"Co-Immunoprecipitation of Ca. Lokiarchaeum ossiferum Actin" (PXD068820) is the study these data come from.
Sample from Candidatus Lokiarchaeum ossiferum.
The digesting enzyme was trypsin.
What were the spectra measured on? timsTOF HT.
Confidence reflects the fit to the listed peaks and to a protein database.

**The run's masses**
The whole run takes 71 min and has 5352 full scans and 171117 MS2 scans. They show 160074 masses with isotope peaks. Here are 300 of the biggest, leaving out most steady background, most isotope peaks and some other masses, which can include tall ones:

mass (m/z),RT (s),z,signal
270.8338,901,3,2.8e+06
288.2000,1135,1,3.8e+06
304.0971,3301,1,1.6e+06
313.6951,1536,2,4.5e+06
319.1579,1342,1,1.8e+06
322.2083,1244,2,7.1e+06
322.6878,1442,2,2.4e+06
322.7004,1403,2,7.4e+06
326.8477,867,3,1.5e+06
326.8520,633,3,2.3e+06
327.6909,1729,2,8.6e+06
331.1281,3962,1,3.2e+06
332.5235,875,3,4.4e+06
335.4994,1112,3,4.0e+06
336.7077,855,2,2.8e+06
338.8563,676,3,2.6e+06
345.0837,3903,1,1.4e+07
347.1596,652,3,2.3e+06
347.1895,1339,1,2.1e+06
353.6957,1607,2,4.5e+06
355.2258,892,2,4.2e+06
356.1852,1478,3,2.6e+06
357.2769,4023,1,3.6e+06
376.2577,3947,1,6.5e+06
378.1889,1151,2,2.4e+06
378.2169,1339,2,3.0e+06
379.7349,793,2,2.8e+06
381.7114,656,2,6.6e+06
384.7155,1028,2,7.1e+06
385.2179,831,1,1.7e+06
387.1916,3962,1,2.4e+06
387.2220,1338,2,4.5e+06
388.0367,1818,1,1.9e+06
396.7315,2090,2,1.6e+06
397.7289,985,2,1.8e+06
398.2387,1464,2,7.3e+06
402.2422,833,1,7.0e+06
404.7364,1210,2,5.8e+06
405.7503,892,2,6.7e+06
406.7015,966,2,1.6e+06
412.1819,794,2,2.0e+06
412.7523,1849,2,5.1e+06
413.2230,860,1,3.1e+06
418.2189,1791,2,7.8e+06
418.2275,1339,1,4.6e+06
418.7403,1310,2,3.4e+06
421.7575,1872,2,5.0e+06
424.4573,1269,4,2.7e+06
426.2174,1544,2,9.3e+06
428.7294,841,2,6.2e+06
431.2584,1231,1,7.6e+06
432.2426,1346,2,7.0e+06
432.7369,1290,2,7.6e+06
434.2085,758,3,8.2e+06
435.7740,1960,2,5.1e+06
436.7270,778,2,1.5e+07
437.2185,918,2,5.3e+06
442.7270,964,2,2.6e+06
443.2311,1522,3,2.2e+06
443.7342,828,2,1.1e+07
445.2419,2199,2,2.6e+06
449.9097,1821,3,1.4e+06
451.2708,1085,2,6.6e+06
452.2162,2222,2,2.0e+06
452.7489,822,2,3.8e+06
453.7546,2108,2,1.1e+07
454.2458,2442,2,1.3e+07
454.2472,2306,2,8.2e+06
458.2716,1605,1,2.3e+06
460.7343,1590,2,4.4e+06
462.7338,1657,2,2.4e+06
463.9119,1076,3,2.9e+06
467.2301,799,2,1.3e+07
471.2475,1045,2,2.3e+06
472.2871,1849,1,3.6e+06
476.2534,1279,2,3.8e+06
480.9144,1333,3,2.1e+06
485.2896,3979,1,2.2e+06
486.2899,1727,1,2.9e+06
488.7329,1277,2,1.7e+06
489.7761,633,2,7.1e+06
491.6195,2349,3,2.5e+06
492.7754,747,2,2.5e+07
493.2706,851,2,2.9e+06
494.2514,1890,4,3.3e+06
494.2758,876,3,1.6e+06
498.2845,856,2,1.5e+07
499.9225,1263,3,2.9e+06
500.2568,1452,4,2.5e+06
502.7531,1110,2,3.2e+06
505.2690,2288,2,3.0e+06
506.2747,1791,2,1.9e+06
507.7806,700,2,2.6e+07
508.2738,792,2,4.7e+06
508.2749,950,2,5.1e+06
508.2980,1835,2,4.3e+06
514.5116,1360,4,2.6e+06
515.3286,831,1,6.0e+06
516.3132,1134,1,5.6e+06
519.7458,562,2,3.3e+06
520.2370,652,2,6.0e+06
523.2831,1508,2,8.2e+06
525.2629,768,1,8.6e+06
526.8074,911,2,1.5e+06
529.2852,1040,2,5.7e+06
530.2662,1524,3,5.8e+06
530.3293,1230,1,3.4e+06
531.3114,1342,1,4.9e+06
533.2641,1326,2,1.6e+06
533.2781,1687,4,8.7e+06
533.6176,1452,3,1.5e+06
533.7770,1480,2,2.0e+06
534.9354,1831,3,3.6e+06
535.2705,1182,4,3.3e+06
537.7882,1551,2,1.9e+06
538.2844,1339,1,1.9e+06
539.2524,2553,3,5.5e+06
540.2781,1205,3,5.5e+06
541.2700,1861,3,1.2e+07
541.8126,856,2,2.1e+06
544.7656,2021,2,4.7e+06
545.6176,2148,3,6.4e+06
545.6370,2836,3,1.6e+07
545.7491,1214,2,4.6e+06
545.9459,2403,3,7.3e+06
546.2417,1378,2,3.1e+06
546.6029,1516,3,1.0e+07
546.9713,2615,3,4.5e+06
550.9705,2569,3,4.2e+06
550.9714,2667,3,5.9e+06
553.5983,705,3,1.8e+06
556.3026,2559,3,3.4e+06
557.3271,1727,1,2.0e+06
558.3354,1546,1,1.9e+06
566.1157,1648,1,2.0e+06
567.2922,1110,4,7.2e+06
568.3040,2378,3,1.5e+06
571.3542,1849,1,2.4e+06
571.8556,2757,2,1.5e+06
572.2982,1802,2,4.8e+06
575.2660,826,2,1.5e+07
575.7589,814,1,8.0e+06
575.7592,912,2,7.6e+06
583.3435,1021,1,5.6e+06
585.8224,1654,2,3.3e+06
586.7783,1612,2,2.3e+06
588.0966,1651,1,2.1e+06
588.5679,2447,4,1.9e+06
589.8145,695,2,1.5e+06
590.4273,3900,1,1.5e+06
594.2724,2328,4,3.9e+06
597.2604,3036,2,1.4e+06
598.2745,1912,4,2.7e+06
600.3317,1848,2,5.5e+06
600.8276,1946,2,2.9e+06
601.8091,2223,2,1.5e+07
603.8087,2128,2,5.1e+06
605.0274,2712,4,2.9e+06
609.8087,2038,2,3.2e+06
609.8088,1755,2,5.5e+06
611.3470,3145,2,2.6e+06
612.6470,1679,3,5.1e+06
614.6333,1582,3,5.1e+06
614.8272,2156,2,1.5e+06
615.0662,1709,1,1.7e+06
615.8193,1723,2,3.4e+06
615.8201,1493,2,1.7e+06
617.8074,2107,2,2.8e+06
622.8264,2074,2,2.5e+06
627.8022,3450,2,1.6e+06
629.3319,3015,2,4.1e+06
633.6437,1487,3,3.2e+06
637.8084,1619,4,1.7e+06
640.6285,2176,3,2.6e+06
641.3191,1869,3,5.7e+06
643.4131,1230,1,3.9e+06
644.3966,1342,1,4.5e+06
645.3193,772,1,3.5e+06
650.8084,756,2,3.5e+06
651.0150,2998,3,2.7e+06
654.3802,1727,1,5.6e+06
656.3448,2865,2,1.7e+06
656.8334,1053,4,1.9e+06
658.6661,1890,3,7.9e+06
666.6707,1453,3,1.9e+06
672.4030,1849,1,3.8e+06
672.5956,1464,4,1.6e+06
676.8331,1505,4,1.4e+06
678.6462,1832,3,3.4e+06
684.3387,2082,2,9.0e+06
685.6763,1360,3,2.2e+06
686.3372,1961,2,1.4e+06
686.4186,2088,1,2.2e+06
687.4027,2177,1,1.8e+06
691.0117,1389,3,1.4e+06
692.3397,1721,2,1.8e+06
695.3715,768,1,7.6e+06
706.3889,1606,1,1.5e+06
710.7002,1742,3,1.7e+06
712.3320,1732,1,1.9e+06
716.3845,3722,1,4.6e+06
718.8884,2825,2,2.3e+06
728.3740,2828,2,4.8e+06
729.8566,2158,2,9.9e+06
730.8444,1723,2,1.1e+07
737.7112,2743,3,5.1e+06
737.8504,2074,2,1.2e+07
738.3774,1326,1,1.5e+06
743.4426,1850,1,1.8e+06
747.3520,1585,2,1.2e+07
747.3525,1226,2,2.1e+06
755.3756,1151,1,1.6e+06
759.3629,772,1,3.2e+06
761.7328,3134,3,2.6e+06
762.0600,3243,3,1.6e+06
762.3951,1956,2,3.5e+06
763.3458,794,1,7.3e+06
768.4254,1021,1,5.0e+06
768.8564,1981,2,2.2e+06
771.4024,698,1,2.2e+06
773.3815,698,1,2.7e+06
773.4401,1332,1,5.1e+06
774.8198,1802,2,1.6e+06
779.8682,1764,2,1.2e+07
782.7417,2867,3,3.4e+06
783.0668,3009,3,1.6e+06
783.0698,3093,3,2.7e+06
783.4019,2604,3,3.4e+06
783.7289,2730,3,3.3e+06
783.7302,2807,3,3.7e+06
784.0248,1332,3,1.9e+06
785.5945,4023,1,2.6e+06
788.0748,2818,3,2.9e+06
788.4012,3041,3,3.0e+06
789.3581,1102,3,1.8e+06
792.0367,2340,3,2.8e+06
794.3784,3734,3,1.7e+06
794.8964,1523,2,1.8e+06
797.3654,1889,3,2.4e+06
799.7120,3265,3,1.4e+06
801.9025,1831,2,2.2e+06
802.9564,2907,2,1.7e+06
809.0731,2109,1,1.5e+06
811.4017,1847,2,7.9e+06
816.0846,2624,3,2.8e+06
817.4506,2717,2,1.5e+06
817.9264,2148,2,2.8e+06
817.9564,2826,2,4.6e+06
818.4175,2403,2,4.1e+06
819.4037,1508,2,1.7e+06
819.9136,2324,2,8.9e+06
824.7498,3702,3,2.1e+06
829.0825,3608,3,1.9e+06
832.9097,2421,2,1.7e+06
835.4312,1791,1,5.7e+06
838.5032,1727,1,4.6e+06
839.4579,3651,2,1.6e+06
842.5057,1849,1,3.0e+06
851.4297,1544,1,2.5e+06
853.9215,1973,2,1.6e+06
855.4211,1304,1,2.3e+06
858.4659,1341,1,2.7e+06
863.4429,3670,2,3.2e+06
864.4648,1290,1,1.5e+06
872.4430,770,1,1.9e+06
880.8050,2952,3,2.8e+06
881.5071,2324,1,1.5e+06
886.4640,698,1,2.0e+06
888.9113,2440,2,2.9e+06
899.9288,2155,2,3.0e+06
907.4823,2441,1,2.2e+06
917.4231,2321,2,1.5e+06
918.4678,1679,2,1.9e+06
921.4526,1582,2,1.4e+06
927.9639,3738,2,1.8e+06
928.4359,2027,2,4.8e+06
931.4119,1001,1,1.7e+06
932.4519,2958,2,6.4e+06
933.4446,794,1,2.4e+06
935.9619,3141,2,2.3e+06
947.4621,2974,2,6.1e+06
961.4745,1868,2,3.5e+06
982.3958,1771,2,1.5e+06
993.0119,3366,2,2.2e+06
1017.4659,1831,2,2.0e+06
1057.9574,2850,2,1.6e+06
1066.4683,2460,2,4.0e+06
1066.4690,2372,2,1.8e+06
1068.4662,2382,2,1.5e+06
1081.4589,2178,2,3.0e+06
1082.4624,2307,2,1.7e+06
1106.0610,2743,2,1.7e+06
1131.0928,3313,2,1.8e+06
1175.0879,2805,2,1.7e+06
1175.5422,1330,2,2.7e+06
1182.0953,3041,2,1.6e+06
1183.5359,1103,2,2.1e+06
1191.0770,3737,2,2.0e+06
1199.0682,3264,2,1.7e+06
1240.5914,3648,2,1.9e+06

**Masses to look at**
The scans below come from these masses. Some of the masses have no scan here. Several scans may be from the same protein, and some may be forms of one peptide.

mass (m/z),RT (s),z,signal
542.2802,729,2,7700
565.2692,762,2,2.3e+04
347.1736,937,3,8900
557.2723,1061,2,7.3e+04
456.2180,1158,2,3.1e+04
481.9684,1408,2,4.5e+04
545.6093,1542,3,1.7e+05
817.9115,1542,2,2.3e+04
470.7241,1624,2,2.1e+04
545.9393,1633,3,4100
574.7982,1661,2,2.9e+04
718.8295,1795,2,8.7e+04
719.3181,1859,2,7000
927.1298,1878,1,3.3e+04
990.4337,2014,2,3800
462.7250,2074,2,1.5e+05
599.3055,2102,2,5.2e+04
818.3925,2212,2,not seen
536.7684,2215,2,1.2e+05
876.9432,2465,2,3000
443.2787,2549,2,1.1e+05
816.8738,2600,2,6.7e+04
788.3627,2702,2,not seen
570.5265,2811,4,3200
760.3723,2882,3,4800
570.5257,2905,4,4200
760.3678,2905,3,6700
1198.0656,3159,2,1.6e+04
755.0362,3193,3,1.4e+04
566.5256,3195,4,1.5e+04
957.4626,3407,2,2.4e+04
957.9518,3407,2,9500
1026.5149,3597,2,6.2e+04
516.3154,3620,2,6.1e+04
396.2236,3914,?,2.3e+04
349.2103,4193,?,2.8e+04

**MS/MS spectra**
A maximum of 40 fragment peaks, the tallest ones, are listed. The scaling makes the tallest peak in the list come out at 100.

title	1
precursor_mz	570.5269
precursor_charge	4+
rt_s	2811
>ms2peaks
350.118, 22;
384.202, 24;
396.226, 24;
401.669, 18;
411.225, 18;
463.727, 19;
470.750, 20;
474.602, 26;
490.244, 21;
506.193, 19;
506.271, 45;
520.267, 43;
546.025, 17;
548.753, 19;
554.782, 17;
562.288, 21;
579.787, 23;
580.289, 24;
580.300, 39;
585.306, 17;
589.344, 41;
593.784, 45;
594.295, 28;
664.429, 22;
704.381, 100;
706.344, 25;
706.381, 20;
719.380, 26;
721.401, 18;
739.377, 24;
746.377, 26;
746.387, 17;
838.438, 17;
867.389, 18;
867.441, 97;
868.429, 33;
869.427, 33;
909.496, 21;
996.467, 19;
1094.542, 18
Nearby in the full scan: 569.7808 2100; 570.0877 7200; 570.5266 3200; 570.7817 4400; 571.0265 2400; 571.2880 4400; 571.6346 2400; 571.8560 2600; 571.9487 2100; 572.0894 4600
Proposed peptide: HTKDELIAMM(ox)PEYDAMIVR (strong, 85%); else HTKDELIAM(ox)MPEYDAMIVR (very weak, 5%)
From: Glyoxylate reductase (NEF87_002044, A0ABY6HQJ2)
Marked peaks (best match):
internal-AMM(ox)	350.118
b9^2+	520.267
y5	589.344
b10^2+	593.784
y6	704.381
b6-H2O	706.344
y7	867.441
y8	996.467

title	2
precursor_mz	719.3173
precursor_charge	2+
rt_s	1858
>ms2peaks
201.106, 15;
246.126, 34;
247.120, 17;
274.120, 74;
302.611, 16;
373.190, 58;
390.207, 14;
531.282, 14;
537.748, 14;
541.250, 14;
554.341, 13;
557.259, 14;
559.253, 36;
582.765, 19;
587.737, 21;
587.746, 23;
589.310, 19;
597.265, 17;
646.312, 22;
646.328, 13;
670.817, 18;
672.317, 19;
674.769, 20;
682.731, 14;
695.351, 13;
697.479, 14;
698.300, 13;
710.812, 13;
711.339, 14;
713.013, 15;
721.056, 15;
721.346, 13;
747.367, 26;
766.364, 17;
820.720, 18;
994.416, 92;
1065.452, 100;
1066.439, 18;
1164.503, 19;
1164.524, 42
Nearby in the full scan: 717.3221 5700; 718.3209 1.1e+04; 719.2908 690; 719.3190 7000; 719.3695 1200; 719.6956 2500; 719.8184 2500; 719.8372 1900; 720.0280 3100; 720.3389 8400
Proposed peptide: C(cam)LVADN(deam)C(cam)SAEGLK (weak, 45%)
From: Glyoxylate reductase (NEF87_002044, A0ABY6HQJ2), if the peptide is right
Marked peaks:
a2	246.126
b2	274.120
b3	373.190
b5-H2O	541.250
b5	559.253
y11^2+	582.765
prec-NH3^2+	710.812
y9	994.416
y10	1065.452
y11	1164.524

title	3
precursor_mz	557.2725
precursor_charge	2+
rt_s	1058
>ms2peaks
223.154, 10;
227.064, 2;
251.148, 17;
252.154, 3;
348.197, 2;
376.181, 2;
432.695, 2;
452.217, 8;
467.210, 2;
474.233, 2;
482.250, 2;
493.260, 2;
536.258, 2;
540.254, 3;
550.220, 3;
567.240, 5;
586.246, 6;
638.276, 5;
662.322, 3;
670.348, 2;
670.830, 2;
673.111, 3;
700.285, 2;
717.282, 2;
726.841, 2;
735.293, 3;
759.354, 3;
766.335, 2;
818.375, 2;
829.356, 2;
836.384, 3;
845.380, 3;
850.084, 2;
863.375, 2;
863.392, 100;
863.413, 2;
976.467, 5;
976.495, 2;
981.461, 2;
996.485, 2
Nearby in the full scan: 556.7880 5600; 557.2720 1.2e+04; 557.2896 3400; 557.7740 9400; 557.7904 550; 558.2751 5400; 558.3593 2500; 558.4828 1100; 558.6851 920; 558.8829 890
Proposed peptide: HIPQADSSMK (very strong, 99%)
From: Glyoxylate reductase (NEF87_002044, A0ABY6HQJ2)
Marked peaks:
a2	223.154
b2	251.148
b3	348.197
y4	452.217
y5-NH3	550.220
y5	567.240
internal-PQADSS	586.246
y6	638.276
b6	662.322
y7	766.335
b8-H2O	818.375
b8	836.384
y8-H2O	845.380
y8	863.392
y9	976.467

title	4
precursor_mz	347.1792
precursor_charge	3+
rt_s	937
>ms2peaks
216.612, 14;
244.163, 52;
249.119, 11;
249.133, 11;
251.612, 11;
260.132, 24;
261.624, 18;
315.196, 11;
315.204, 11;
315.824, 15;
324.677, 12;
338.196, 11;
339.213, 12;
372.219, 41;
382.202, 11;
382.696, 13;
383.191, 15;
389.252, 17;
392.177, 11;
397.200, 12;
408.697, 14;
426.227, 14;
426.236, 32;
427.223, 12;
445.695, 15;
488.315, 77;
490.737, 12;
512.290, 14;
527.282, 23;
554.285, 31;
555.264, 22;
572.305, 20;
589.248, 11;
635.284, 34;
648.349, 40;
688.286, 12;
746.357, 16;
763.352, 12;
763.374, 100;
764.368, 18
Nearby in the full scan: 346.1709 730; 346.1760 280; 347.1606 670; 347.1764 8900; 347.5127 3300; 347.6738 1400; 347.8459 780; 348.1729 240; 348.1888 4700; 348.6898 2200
Proposed peptide: YIDC(cam)VNKK (strong, 95%)
From: Glyoxylate reductase (NEF87_002044, A0ABY6HQJ2)
Marked peaks:
y5^2+	324.677
y3-NH3	372.219
y3	389.252
b3	392.177
y4	488.315
y5	648.349
y6-NH3	746.357
y6	763.374

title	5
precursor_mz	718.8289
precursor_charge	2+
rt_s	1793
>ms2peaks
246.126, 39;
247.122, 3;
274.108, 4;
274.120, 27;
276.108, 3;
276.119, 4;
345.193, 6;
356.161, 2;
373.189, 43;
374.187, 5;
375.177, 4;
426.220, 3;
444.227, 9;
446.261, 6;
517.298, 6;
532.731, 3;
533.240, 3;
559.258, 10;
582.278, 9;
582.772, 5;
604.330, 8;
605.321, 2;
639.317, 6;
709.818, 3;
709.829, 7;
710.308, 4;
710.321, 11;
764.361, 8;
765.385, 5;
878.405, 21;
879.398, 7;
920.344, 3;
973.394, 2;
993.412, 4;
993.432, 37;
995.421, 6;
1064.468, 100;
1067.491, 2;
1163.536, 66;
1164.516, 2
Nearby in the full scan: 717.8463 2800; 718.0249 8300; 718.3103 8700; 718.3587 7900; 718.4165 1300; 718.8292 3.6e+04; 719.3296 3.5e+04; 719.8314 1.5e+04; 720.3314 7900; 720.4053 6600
Proposed peptide: C(cam)LVADNC(cam)SAEGLK (very strong, 99%)
From: Glyoxylate reductase (NEF87_002044, A0ABY6HQJ2)
Marked peaks:
a2	246.126
b2	274.120
a3	345.193
b3	373.189
b4-H2O	426.220
b4	444.227
y4	446.261
y5	517.298
b5	559.258
y11^2+	582.278
y6	604.330
prec-H2O^2+	709.829
prec-NH3^2+	710.321
y7	764.361
y8	878.405
b9-H2O	973.394
y9	993.432
y10	1064.468
y11	1163.536

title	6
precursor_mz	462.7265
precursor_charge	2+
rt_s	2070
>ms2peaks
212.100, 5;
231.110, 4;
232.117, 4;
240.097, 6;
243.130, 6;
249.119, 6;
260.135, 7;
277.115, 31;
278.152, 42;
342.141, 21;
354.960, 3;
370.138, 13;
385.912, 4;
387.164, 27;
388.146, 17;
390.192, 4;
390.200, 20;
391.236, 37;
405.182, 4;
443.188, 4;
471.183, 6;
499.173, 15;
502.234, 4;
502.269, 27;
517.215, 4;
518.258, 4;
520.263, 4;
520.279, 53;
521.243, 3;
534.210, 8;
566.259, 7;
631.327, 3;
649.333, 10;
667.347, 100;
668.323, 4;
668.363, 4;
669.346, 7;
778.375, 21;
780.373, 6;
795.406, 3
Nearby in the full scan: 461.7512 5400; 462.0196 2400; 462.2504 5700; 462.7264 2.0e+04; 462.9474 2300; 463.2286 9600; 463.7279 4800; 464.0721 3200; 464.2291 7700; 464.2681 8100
Proposed peptide: EQFEIMK (very strong, 99%)
From: Glyoxylate reductase (NEF87_002044, A0ABY6HQJ2)
Marked peaks:
b2-H2O	240.097
internal-FE	277.115
y2	278.152
b3-H2O	387.164
b3-NH3	388.146
internal-FEI	390.200
y3	391.236
y4-H2O	502.269
internal-QFEI	518.258
y4	520.279
internal-FEIM	521.243
y5-H2O	649.333
y5	667.347
y6-NH3	778.375
y6	795.406

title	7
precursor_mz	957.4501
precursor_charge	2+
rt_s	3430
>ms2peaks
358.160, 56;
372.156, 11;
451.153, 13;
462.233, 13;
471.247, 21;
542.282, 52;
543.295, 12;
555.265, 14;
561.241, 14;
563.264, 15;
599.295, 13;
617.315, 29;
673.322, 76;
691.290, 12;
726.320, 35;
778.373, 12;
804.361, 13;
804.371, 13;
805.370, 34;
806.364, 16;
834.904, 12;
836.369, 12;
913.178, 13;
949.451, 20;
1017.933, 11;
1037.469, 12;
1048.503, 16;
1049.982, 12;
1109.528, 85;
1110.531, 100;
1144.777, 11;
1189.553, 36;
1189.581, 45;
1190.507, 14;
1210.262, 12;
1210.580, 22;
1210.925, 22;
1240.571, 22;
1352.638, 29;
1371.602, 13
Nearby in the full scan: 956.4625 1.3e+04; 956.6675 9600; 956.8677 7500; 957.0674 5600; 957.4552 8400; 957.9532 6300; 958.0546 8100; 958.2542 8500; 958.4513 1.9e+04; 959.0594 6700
Proposed peptide: DELIAMMPEYDAM(ox)IVR selected as M+1 (moderate, 80%); else DELIAMMP(ox)EYDAMIVR selected as M+1 (very weak, 5%)
From: Glyoxylate reductase (NEF87_002044, A0ABY6HQJ2)
Marked peaks (best match):
b3	358.160
b4	471.247
b5	542.282
y9^2+	555.265
b6	673.322
y13^2+	778.373
b7	804.361
b7 isotope	805.370
y14^2+	834.904
y9	1109.528
y9 isotope	1110.531
y10	1240.571
y11	1371.602

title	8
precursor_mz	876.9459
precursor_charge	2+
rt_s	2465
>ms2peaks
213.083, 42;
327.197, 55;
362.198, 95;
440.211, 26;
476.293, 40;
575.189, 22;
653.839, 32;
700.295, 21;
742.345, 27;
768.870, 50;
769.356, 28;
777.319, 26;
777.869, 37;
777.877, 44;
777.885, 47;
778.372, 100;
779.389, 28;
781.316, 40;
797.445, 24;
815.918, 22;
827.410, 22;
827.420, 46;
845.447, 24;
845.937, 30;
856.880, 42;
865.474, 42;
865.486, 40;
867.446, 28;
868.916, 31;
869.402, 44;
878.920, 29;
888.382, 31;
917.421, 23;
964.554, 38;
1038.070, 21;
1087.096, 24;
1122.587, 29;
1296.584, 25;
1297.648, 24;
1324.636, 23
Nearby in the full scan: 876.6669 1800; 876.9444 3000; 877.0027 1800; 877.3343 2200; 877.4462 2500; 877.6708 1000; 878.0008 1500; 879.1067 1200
Proposed peptide: VVQEGM(ox)EVYQVIGSAK (strong, 90%)
From: Nascent polypeptide-associated complex protein (nac, A0ABY6HSE3)
Marked peaks:
b3	327.197
y4	362.198
y14-H2O^2+	768.870
y14-NH3^2+	769.356
y14^2+	777.877
y15^2+	827.410
y8	865.474
y9	964.554
y12	1297.648

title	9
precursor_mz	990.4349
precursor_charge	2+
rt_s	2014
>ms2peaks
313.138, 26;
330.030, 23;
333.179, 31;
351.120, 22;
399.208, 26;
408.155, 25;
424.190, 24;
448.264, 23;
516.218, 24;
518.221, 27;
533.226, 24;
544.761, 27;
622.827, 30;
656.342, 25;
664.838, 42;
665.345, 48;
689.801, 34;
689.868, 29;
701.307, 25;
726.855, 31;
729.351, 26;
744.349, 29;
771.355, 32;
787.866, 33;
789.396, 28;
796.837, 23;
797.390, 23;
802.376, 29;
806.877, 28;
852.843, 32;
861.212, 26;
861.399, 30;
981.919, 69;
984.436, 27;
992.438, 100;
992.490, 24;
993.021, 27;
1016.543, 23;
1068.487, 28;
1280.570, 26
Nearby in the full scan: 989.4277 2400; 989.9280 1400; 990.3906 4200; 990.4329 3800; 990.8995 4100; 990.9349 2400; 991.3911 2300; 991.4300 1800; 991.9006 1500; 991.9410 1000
Proposed peptide: MQQQGQAMENMEQIDAK (weak, 60%)
From: Nascent polypeptide-associated complex protein (nac, A0ABY6HSE3), if the peptide is right
Marked peaks:
y3	333.179
b4	516.218
b6	701.307
y14-H2O^2+	787.866
prec-NH3^2+	981.919

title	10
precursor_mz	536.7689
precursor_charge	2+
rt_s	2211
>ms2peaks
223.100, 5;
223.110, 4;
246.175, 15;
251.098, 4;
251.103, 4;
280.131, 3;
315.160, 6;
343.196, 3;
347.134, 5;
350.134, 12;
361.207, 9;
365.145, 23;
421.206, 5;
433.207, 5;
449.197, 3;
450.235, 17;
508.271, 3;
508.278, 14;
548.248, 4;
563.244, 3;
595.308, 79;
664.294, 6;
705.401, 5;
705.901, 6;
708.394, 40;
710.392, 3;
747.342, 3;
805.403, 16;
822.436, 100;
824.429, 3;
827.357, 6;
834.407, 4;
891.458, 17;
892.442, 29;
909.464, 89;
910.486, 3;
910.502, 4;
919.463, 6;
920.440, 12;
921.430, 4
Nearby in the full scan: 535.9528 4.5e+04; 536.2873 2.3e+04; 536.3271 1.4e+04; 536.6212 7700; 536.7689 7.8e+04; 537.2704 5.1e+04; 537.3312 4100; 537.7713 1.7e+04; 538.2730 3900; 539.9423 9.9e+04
Proposed peptide: YSNISFDVK (very strong, 99%)
From: Glyoxylate reductase (NEF87_002044, A0ABY6HQJ2)
Marked peaks:
a2	223.110
b2	251.103
y3-H2O	343.196
b3-H2O	347.134
internal-SFD	350.134
y3	361.207
b3	365.145
y4	508.278
y5	595.308
y6	708.394
y7-NH3	805.403
y7	822.436
b7	827.357
y8-H2O	891.458
y8-NH3	892.442
y8	909.464

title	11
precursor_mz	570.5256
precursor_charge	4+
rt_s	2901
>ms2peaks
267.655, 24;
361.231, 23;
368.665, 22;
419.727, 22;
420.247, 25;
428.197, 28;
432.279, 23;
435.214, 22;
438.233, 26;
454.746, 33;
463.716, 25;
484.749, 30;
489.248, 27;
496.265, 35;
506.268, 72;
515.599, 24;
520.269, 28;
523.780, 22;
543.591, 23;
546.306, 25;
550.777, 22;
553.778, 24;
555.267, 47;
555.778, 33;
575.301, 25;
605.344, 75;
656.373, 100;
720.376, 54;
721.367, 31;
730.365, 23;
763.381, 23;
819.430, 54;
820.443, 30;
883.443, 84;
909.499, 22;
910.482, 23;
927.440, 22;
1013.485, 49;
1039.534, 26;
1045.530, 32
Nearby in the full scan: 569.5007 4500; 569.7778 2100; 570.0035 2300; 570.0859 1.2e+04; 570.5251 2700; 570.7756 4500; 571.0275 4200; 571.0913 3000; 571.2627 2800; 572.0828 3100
Proposed peptide: HTKDELIAMMPEYDAM(ox)IVR (strong, 90%)
From: Glyoxylate reductase (NEF87_002044, A0ABY6HQJ2)
Marked peaks:
y4^2+	267.655
b8^2+	454.746
b9^2+	520.269
y9^2+	555.267
y5	605.344
y6-CH4SO	656.373
y6	720.376
b7-H2O	819.430
y7	883.443
b9	1039.534
y9-CH4SO	1045.530

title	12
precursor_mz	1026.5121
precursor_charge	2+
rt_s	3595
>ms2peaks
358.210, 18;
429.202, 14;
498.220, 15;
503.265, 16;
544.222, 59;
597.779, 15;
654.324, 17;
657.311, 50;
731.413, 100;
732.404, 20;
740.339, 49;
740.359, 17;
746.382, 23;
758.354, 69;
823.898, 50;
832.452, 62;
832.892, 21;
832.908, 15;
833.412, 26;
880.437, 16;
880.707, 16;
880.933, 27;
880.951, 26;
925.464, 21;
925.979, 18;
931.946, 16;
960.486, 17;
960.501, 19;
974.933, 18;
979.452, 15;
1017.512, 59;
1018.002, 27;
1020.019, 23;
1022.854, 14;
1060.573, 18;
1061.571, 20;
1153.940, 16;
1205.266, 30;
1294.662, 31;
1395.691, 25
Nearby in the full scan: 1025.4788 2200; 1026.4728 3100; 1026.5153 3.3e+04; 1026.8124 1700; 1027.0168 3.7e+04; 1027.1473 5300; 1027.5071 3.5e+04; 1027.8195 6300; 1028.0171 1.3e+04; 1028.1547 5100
Proposed peptide: IGEEDLTSFDLTPYLNPK (strong, 90%)
From: Uncharacterized protein (NEF87_001104, A0ABY6HQR5)
Marked peaks:
y3	358.210
b4	429.202
b5	544.222
b6	657.311
y6	731.413
b7-H2O	740.339
y13-NH3^2+	746.382
b7	758.354
y7	832.452
prec-H2O^2+	1017.512
prec-NH3^2+	1018.002
y9	1060.573
y9 isotope	1061.571
y11	1294.662
y12	1395.691

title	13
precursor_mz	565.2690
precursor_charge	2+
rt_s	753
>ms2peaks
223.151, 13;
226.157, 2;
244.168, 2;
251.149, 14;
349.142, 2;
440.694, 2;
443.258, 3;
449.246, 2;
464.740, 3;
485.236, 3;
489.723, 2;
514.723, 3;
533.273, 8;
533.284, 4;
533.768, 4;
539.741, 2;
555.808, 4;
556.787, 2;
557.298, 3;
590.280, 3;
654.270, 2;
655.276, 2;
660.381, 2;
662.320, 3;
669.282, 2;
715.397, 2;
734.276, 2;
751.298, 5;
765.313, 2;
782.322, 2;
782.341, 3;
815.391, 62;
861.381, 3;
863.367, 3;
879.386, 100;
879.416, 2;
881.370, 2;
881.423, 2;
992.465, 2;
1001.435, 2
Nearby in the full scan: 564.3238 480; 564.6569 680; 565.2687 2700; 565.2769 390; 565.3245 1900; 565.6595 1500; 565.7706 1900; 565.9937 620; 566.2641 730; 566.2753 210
Against scan 3, this peptide measures about 15.99 Da heavier. Shared peaks include scan 3's b2 and b6. Shifted by that mass: that scan's y6 to 654.270, y7 to 782.341, y8 to 879.386, y9 to 992.465.
Proposed peptide: HIPQADSSM(ox)K (very strong, 99%)
From: Glyoxylate reductase (NEF87_002044, A0ABY6HQJ2)
Marked peaks:
a2	223.151
b2	251.149
y6	654.270
b6	662.320
y7-NH3	765.313
y7	782.341
y8-H2O	861.381
y8	879.386
y9	992.465

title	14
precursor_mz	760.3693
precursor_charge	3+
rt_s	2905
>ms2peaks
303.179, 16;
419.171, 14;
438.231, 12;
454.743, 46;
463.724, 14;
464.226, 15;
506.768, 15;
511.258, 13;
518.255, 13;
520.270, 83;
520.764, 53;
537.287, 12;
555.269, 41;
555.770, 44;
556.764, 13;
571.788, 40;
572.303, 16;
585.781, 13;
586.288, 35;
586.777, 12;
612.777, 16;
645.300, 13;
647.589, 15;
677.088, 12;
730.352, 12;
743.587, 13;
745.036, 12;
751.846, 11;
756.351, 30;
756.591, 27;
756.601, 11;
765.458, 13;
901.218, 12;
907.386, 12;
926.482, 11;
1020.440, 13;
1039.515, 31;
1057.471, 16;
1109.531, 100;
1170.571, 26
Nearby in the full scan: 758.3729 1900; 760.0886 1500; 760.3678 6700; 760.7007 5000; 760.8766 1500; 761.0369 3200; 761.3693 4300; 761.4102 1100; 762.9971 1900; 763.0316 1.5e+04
Same neutral mass as scan 11, in a different charge state and at about the same time. Shared peaks include that scan's b8^2+, b9, b9^2+ and y9^2+.
Proposed peptide: HTKDELIAMMPEYDAM(ox)IVR (weak, 60%)
From: Glyoxylate reductase (NEF87_002044, A0ABY6HQJ2), if the peptide is right
Marked peaks:
y5^2+	303.179
b8^2+	454.743
b4-H2O	464.226
b9-H2O^2+	511.258
b9^2+	520.270
y9^2+	555.269
y9^2+ isotope	555.770
b10^2+	585.781
b9	1039.515
y9	1109.531
b10	1170.571

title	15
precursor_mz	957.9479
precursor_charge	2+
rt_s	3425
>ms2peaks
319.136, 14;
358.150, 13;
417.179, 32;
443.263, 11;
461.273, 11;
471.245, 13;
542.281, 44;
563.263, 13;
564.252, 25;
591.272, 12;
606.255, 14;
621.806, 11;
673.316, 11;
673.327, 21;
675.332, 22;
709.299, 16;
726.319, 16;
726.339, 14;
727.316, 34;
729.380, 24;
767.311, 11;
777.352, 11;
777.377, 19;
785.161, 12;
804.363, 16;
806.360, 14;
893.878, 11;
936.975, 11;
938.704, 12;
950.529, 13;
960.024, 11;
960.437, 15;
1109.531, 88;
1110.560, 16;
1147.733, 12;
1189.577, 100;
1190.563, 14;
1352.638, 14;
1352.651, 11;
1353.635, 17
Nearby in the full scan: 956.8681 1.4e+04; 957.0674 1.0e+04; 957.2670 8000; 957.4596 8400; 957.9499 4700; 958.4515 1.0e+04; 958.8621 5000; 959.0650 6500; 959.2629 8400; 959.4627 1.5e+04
Proposed peptide: DELIAMMPEYDAM(ox)IVR selected as M+2 (weak, 55%); else DELIAMMP(ox)EYDAMIVR selected as M+2 (very weak, 5%)
From: Glyoxylate reductase (NEF87_002044, A0ABY6HQJ2), if the peptide is right
Marked peaks (best match):
b4	471.245
b5	542.281
b6	673.327
b7	804.363
y9	1109.531

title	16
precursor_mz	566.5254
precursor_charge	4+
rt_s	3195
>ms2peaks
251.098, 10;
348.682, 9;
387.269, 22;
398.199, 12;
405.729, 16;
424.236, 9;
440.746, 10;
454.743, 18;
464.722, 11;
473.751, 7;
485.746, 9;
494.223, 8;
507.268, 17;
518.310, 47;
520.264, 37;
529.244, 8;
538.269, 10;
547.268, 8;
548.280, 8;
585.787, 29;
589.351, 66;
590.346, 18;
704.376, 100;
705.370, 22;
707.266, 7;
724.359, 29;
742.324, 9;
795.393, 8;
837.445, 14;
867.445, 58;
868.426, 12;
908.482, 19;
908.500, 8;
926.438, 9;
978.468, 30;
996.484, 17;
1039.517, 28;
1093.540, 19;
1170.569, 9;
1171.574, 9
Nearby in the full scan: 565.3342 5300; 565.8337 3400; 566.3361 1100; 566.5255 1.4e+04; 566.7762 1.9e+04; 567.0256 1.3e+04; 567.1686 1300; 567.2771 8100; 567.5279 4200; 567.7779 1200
Against scan 11, the neutral mass is about 16.00 Da lighter. Shared peaks include that scan's b8^2+, b9 and b9^2+. Moved by the same mass, divided by the ion's charge: scan 11's y5 to 589.351, y6 to 704.376, y7 to 867.445, y9^2+ to 547.268.
Proposed peptide: HTKDELIAMMPEYDAMIVR (very strong, 99%)
From: Glyoxylate reductase (NEF87_002044, A0ABY6HQJ2)
Marked peaks:
y3	387.269
b8^2+	454.743
y4	518.310
b9^2+	520.264
y9-H2O^2+	538.269
y9^2+	547.268
b10^2+	585.787
y5	589.351
y6	704.376
internal-PEYDAM	707.266
b6	724.359
b7	837.445
y7	867.445
b8	908.482
y8-H2O	978.468
y8	996.484
b9	1039.517
y9	1093.540
b10	1170.569
b10 isotope	1171.574

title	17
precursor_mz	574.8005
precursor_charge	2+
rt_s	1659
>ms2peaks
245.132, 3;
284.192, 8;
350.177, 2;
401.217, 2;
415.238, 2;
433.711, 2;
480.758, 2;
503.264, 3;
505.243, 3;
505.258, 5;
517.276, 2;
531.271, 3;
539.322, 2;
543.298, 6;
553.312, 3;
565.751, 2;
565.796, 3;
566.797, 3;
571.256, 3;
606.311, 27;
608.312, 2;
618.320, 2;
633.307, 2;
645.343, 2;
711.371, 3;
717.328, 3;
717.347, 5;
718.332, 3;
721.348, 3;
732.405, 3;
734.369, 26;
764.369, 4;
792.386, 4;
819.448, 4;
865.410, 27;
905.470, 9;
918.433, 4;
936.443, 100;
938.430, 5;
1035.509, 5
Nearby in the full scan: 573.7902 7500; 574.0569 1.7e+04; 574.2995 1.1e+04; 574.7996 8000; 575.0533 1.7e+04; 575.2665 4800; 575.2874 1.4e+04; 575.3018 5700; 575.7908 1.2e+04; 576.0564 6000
Proposed peptide: LVAMQTGVSDK (very strong, 99%)
From: Nascent polypeptide-associated complex protein (nac, A0ABY6HSE3)
Marked peaks:
b3	284.192
b4	415.238
y5	505.258
b5	543.298
prec-H2O^2+	565.796
y6	606.311
y7-NH3	717.347
y7	734.369
y8	865.410
y9-H2O	918.433
y9	936.443
y10	1035.509

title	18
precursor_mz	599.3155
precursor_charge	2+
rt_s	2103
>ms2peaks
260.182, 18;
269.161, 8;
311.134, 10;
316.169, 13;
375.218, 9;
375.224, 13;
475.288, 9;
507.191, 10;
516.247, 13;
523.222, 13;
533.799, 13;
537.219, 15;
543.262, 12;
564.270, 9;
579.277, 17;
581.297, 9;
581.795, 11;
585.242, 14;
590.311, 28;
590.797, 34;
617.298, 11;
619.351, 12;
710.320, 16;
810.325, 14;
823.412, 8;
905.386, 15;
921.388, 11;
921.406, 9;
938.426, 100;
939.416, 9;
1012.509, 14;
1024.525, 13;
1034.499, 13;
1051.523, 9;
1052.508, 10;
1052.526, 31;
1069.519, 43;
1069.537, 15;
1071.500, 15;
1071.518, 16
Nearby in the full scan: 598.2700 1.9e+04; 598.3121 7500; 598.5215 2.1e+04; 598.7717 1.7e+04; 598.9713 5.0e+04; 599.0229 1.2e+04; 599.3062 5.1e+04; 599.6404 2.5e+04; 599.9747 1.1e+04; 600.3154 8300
Proposed peptide: KGETYMIDLK (very strong, 99%)
From: Large ribosomal subunit protein uL15 (rpl15, A0ABY6HUT0)
Marked peaks:
y3	375.224
internal-YMID	523.222
b5	579.277
prec-H2O^2+	590.311
prec-NH3^2+	590.797
y5	619.351
b6	710.320
b7	823.412
b8-NH3	921.406
b8	938.426
y8	1012.509
b9-NH3	1034.499
b9	1051.523
y9-NH3	1052.508
y9	1069.519

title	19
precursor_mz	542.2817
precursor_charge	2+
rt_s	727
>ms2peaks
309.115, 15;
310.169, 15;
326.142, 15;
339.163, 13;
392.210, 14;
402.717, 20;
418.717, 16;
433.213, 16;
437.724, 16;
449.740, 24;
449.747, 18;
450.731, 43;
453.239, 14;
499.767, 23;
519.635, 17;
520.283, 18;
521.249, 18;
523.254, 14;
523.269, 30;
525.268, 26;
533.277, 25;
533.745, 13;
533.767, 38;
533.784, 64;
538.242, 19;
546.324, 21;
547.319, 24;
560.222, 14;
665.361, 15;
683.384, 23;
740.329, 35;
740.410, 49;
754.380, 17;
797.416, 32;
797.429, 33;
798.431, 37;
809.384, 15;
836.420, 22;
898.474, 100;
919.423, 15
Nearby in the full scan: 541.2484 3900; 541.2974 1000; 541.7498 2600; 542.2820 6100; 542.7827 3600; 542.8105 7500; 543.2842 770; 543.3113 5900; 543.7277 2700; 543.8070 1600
Proposed peptide: GQTGGHGLTAGK (very strong, 99%)
From: Large ribosomal subunit protein uL15 (rpl15, A0ABY6HUT0)
Marked peaks:
b4-H2O	326.142
y10^2+	449.740
prec-H2O^2+	533.277
prec-NH3^2+	533.767
b6	538.242
y6	546.324
y7	683.384
y8	740.410
y9	797.429
b9	809.384
y10	898.474

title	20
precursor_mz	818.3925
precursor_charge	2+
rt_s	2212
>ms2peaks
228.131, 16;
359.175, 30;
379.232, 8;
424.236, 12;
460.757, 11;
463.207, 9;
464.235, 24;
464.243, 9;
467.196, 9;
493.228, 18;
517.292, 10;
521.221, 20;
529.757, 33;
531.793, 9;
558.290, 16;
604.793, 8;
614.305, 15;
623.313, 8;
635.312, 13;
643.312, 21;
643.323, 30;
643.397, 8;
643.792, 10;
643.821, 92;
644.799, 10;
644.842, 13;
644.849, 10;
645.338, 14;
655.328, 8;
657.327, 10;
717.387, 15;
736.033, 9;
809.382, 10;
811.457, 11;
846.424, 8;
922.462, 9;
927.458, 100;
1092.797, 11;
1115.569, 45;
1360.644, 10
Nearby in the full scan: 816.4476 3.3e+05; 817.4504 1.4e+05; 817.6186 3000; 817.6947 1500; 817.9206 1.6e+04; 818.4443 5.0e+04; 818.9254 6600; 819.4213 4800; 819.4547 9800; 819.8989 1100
Proposed peptide: LYDEPTAENLTVDR (weak, 60%)
From: Uncharacterized protein (NEF87_004557, A0ABY6HXL8), if the peptide is right
Marked peaks:
a4	493.228
b4	521.221
y10^2+	558.290
y11-NH3^2+	614.305
y6	717.387
prec-H2O^2+	809.382
y7	846.424
y10	1115.569

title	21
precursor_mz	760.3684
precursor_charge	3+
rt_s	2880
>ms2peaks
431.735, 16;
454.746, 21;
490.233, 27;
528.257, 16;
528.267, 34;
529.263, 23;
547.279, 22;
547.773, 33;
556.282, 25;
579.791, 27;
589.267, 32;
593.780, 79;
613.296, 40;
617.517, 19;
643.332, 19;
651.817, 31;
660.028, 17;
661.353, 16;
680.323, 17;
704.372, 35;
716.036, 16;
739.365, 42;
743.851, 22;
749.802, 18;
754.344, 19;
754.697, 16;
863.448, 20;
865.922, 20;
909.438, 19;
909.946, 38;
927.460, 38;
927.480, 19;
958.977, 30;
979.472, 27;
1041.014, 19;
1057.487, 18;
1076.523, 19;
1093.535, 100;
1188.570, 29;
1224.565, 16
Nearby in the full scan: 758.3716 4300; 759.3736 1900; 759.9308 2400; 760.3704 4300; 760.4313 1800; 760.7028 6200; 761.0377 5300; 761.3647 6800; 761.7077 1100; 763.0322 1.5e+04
Relative to scan 16, the neutral mass is about 16.01 Da heavier. The peaks in common include scan 16's b8^2+, y6, y9 and y9^2+. Shifted by that mass, divided by the ion's charge: that scan's b9^2+ to 528.267, b10^2+ to 593.780.
Proposed peptide: HTKDELIAM(ox)MPEYDAMIVR (weak, 60%)
From: Glyoxylate reductase (NEF87_002044, A0ABY6HQJ2), if the peptide is right
Marked peaks:
b8^2+	454.746
y8-NH3^2+	490.233
b9^2+	528.267
y9^2+	547.279
b10^2+	593.780
y6	704.372
prec-NH3^3+	754.697
y8-NH3	979.472
y9-NH3	1076.523
y9	1093.535
y10	1224.565

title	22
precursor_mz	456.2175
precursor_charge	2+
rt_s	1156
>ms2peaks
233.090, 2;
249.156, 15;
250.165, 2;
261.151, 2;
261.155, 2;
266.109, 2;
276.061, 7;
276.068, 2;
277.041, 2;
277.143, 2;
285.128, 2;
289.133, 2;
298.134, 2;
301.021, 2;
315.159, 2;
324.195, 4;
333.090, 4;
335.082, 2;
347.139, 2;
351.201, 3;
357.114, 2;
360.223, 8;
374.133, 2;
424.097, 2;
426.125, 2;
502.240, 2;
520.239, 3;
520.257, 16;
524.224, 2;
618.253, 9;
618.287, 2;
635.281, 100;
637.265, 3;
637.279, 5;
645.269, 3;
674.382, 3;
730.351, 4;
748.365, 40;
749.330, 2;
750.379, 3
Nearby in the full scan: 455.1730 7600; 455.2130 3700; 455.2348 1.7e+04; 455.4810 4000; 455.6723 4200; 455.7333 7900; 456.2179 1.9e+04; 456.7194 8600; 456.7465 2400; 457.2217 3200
Against scan 4, the neutral mass is about 128.10 Da lighter. Moved by the same mass: scan 4's y3 to 261.155 (y2 here), y4 to 360.223 (y3 here), y5 to 520.257 (y4 here), y6 to 635.281 (y5 here).
Proposed peptide: YIDC(cam)VNK (very strong, 99%)
From: Glyoxylate reductase (NEF87_002044, A0ABY6HQJ2)
Marked peaks:
a2	249.156
y2	261.155
y3	360.223
y4-H2O	502.240
y4	520.257
y5-NH3	618.253
y5	635.281
y6-H2O	730.351
y6	748.365

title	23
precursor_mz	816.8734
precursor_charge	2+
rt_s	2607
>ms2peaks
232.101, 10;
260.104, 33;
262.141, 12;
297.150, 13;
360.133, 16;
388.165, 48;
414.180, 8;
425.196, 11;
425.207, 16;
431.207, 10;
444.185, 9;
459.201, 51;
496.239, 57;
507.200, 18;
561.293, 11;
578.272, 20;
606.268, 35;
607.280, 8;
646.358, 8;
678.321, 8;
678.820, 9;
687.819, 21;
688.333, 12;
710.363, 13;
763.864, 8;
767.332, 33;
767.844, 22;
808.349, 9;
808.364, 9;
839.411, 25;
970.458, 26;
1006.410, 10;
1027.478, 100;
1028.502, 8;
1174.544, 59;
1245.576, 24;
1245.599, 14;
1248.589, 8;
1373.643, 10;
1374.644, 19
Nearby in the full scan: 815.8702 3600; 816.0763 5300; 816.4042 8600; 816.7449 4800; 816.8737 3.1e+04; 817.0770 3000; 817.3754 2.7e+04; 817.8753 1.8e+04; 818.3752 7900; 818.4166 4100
Proposed peptide: VC(cam)QAFGMETIAYDK (very strong, 99%)
From: Glyoxylate reductase (NEF87_002044, A0ABY6HQJ2)
Marked peaks:
b2	260.104
y2	262.141
internal-C(cam)QA	360.133
b3	388.165
y3	425.207
a4	431.207
b4	459.201
y4	496.239
internal-C(cam)QAF	507.200
a5	578.272
b5	606.268
y12-H2O^2+	678.321
y12-NH3^2+	678.820
y6	710.363
y13^2+	767.332
prec-NH3^2+	808.364
y7	839.411
y8	970.458
b9-H2O	1006.410
y9	1027.478
y10	1174.544
y11	1245.576
y12	1373.643

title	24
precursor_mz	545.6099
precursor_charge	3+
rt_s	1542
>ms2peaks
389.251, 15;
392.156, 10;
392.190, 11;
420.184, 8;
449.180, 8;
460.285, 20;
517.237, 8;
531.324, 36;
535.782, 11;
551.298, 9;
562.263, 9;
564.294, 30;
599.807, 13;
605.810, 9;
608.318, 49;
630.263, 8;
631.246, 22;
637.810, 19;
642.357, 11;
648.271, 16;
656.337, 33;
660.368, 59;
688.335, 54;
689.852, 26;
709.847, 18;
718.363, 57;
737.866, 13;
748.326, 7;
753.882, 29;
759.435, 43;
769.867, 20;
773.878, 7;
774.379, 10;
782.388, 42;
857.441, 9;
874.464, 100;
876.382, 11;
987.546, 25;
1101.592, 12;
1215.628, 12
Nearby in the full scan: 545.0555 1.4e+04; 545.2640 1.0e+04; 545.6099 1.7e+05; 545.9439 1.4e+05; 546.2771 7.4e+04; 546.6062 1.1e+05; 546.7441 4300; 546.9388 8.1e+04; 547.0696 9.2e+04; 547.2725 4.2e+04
Proposed peptide: AGAGYNNIDVEAANKK (very strong, 99%)
From: Glyoxylate reductase (NEF87_002044, A0ABY6HQJ2)
Marked peaks:
y3	389.251
internal-YNN	392.156
a5	392.190
b5	420.184
internal-GYNN	449.180
y4	460.285
y5	531.324
y10^2+	551.298
y11-NH3^2+	599.807
y11^2+	608.318
b7-H2O	630.263
b7-NH3	631.246
y6-H2O	642.357
b7	648.271
y6	660.368
y12^2+	689.852
y13-NH3^2+	709.847
y13^2+	718.363
y14^2+	753.882
y7	759.435
y15-NH3^2+	773.878
y15-NH3^2+ isotope	774.379
y15^2+	782.388
y8-NH3	857.441
y8	874.464
b9	876.382
y9	987.546
y10	1101.592
y11	1215.628

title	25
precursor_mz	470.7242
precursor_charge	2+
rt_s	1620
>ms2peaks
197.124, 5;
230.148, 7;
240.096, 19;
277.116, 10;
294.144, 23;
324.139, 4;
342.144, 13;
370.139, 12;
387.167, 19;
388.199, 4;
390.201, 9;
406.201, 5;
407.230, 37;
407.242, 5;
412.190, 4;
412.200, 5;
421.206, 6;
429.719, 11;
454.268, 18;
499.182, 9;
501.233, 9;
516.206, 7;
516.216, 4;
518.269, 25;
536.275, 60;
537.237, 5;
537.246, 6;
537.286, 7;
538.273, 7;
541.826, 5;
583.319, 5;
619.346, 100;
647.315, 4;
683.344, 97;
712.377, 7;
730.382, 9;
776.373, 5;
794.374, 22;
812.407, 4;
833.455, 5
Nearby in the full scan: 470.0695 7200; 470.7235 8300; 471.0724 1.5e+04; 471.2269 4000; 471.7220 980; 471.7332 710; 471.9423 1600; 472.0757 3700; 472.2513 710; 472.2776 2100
Compared with scan 6, the neutral mass is about 16.00 Da heavier. Shifted by that mass: scan 6's y2 to 294.144, y3 to 407.230, y4 to 536.275, y5 to 683.344.
Proposed peptide: EQFEIM(ox)K (very strong, 99%)
From: Glyoxylate reductase (NEF87_002044, A0ABY6HQJ2)
Marked peaks:
y2-CH4SO	230.148
b2-H2O	240.096
internal-FE	277.116
y2	294.144
b3-H2O	387.167
y3-NH3	390.201
y6^2+	406.201
y3	407.230
b4-H2O	516.206
y4-H2O	518.269
y4	536.275
internal-FEIM(ox)	537.237
y5-CH4SO	619.346
b5	647.315
y5	683.344
y6-NH3	794.374

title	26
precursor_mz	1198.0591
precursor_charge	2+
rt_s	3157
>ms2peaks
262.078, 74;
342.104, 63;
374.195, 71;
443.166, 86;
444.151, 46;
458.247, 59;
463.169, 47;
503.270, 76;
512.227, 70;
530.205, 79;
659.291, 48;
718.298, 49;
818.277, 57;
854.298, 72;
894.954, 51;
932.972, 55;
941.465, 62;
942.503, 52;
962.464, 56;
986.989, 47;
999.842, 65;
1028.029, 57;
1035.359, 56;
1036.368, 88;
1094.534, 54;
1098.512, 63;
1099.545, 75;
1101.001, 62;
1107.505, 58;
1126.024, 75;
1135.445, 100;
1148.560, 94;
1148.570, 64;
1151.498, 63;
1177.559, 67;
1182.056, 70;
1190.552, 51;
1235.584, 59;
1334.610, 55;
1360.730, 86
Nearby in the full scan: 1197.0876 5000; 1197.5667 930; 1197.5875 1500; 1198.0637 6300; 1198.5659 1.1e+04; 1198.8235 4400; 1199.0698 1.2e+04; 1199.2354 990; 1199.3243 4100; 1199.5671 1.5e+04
Proposed peptide: STGKPTLYNVSLVMSDTASTC(cam)Y (very weak, 30%)
Marked peaks:
y3	443.166
y9	1035.359
b21-H2O^2+	1098.512
b21^2+	1107.505
b13	1360.730

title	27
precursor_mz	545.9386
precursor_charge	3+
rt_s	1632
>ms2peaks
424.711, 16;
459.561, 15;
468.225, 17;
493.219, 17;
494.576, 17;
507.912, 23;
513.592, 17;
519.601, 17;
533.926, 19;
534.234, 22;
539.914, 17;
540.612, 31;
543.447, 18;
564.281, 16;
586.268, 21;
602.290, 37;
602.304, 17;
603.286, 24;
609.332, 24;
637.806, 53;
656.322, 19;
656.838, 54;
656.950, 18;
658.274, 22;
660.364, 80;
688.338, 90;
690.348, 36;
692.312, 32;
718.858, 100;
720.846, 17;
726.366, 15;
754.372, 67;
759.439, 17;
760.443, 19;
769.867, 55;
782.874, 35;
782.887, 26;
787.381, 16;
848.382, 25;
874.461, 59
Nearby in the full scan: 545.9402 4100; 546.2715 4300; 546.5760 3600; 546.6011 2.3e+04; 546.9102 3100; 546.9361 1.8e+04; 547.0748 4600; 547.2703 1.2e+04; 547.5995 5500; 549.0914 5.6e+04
Proposed peptide: AGAGYN(deam)NIDVEAANKK (weak, 45%); else AGAGYNN(deam)IDVEAANKK (weak, 45%)
From: Glyoxylate reductase (NEF87_002044, A0ABY6HQJ2)
Marked peaks (best match):
y6	660.364
y12^2+	690.348
y13^2+	718.858
y14^2+	754.372
y7	759.439
y15^2+	782.887
y8	874.461

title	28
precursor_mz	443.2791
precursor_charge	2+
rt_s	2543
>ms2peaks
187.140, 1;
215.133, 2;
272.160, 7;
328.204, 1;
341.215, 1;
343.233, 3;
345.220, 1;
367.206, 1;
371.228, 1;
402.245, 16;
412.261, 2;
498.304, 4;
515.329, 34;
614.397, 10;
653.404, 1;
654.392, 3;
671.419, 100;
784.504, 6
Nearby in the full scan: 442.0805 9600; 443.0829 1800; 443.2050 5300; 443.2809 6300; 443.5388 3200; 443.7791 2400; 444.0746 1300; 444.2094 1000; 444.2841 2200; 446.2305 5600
Proposed peptide: TLGVLGIGR (very strong, 99%)
From: Glyoxylate reductase (NEF87_002044, A0ABY6HQJ2)
Marked peaks:
b3	272.160
internal-LGIG	341.215
a4	343.233
y3	345.220
b4	371.228
y4	402.245
y5-NH3	498.304
y5	515.329
y6	614.397
y7-NH3	654.392
y7	671.419
y8	784.504

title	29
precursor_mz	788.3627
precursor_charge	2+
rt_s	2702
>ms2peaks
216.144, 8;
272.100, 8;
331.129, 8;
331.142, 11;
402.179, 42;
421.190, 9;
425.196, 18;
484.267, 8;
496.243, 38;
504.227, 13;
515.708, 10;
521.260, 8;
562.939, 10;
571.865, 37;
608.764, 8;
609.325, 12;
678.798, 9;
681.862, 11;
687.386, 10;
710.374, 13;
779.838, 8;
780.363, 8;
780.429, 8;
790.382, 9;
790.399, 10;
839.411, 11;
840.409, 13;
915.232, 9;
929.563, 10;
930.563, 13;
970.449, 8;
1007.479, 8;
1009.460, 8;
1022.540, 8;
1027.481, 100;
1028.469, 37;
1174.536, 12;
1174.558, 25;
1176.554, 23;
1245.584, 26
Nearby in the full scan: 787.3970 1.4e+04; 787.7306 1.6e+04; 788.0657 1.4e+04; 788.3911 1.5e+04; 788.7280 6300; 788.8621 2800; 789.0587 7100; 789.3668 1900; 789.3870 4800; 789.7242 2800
Relative to scan 23, this peptide measures about 57.02 Da lighter. Shared peaks include scan 23's y3, y4, y6, y7, y8, y9, y10 and y11. Shifted by that mass: that scan's b3 to 331.142, b4 to 402.179.
Proposed peptide: VCQAFGMETIAYDK (very strong, 99%)
From: Glyoxylate reductase (NEF87_002044, A0ABY6HQJ2)
Marked peaks:
b3	331.142
b4	402.179
y3	425.196
y4	496.243
y5	609.325
y12-NH3^2+	678.798
y6	710.374
prec-NH3^2+	779.838
y7	839.411
y8	970.449
y9-H2O	1009.460
y9	1027.481
y10	1174.536
y11	1245.584

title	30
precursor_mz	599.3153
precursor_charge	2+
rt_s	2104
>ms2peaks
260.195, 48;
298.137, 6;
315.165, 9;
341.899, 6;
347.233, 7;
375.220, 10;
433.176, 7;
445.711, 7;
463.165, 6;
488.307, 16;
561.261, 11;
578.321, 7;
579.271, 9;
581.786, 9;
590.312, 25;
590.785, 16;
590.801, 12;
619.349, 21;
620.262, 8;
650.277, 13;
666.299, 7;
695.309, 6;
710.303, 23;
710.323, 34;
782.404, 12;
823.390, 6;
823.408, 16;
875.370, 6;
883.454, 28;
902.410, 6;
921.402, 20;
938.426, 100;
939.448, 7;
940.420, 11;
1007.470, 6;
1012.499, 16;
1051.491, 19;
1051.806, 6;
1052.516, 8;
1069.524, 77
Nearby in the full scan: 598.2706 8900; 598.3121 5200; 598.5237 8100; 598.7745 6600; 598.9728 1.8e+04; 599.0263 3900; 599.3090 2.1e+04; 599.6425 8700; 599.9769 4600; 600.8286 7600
The same precursor as scan 18 and at about the same time. Recurring here: that scan's b5, b6, b7, b8, y3, y5, y8 and y9.
Proposed peptide: KGETYMIDLK (very strong, 99%)
From: Large ribosomal subunit protein uL15 (rpl15, A0ABY6HUT0)
Marked peaks:
y2	260.195
b3-NH3	298.137
b3	315.165
y3	375.220
y4	488.307
b5-H2O	561.261
b5	579.271
prec-H2O^2+	590.312
prec-NH3^2+	590.801
y5	619.349
b6	710.323
y6	782.404
b7	823.408
y7	883.454
b8-NH3	921.402
b8	938.426
y8	1012.499
y9-NH3	1052.516
y9	1069.524

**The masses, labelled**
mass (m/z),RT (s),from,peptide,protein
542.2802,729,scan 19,GQTGGHGLTAGK,rpl15
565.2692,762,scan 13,HIPQADSSM(ox)K,Glyoxylate reductase (A0ABY6HQJ2)
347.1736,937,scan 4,YIDC(cam)VNKK,Glyoxylate reductase (A0ABY6HQJ2)
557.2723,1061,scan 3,HIPQADSSMK,Glyoxylate reductase (A0ABY6HQJ2)
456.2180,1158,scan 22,YIDC(cam)VNK,Glyoxylate reductase (A0ABY6HQJ2)
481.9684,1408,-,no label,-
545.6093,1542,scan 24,AGAGYNNIDVEAANKK,Glyoxylate reductase (A0ABY6HQJ2)
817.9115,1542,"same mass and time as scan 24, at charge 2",AGAGYNNIDVEAANKK,Glyoxylate reductase (A0ABY6HQJ2)
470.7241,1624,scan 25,EQFEIM(ox)K,Glyoxylate reductase (A0ABY6HQJ2)
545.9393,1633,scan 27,AGAGYN(deam)NIDVEAANKK (site uncertain),Glyoxylate reductase (A0ABY6HQJ2)
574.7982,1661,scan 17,LVAMQTGVSDK,nac
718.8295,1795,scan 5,C(cam)LVADNC(cam)SAEGLK,Glyoxylate reductase (A0ABY6HQJ2)
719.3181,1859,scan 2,C(cam)LVADN(deam)C(cam)SAEGLK (only a guess),"Glyoxylate reductase (A0ABY6HQJ2), if the peptide is right"
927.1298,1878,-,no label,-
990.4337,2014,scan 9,MQQQGQAMENMEQIDAK (uncertain),"nac, if the peptide is right"
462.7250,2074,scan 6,EQFEIMK,Glyoxylate reductase (A0ABY6HQJ2)
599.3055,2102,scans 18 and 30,KGETYMIDLK,rpl15
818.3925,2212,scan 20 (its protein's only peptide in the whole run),LYDEPTAENLTVDR (uncertain),"Uncharacterized protein (A0ABY6HXL8), if the peptide is right (rests on one peptide)"
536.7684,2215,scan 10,YSNISFDVK,Glyoxylate reductase (A0ABY6HQJ2)
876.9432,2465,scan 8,VVQEGM(ox)EVYQVIGSAK,nac
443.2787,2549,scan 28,TLGVLGIGR,Glyoxylate reductase (A0ABY6HQJ2)
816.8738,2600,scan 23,VC(cam)QAFGMETIAYDK,Glyoxylate reductase (A0ABY6HQJ2)
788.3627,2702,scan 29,VCQAFGMETIAYDK,Glyoxylate reductase (A0ABY6HQJ2)
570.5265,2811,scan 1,HTKDELIAMM(ox)PEYDAMIVR (site uncertain),Glyoxylate reductase (A0ABY6HQJ2)
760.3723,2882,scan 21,HTKDELIAM(ox)MPEYDAMIVR (uncertain),"Glyoxylate reductase (A0ABY6HQJ2), if the peptide is right"
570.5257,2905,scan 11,HTKDELIAMMPEYDAM(ox)IVR,Glyoxylate reductase (A0ABY6HQJ2)
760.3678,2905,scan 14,HTKDELIAMMPEYDAM(ox)IVR (uncertain),"Glyoxylate reductase (A0ABY6HQJ2), if the peptide is right"
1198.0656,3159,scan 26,STGKPTLYNVSLVMSDTASTC(cam)Y (only a guess),-
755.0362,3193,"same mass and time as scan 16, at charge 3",HTKDELIAMMPEYDAMIVR,Glyoxylate reductase (A0ABY6HQJ2)
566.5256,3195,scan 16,HTKDELIAMMPEYDAMIVR,Glyoxylate reductase (A0ABY6HQJ2)
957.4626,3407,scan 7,DELIAMMPEYDAM(ox)IVR selected as M+1 (site uncertain),Glyoxylate reductase (A0ABY6HQJ2)
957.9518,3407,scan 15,DELIAMMPEYDAM(ox)IVR selected as M+2 (uncertain),"Glyoxylate reductase (A0ABY6HQJ2), if the peptide is right"
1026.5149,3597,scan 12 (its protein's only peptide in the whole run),IGEEDLTSFDLTPYLNPK,Uncharacterized protein (A0ABY6HQR5) (rests on one peptide)
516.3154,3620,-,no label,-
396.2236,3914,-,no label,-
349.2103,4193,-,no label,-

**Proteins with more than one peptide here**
- Scans 1, 3, 4, 5, 6, 7, 10, 11, 13, 16, 22, 23, 24, 25, 27, 28 and 29: 11 peptides of Glyoxylate reductase (NEF87_002044, A0ABY6HQJ2). These scans cover residues 7-19, 24-32, 35-53, 75-90, 119-128, 146-154, 162-175, 220-226 and 314-321 of its 325 residues. Scans 2, 14, 15 and 21 may belong here too.
- Scans 8 and 17: 2 peptides of Nascent polypeptide-associated complex protein (nac, A0ABY6HSE3). These scans cover residues 85-100 and 154-164 of its 187 residues. Scan 9 may belong here too.
- Scans 18, 19 and 30: 2 peptides of Large ribosomal subunit protein uL15 (rpl15, A0ABY6HUT0). These scans cover residues 30-41 and 108-117 of its 163 residues.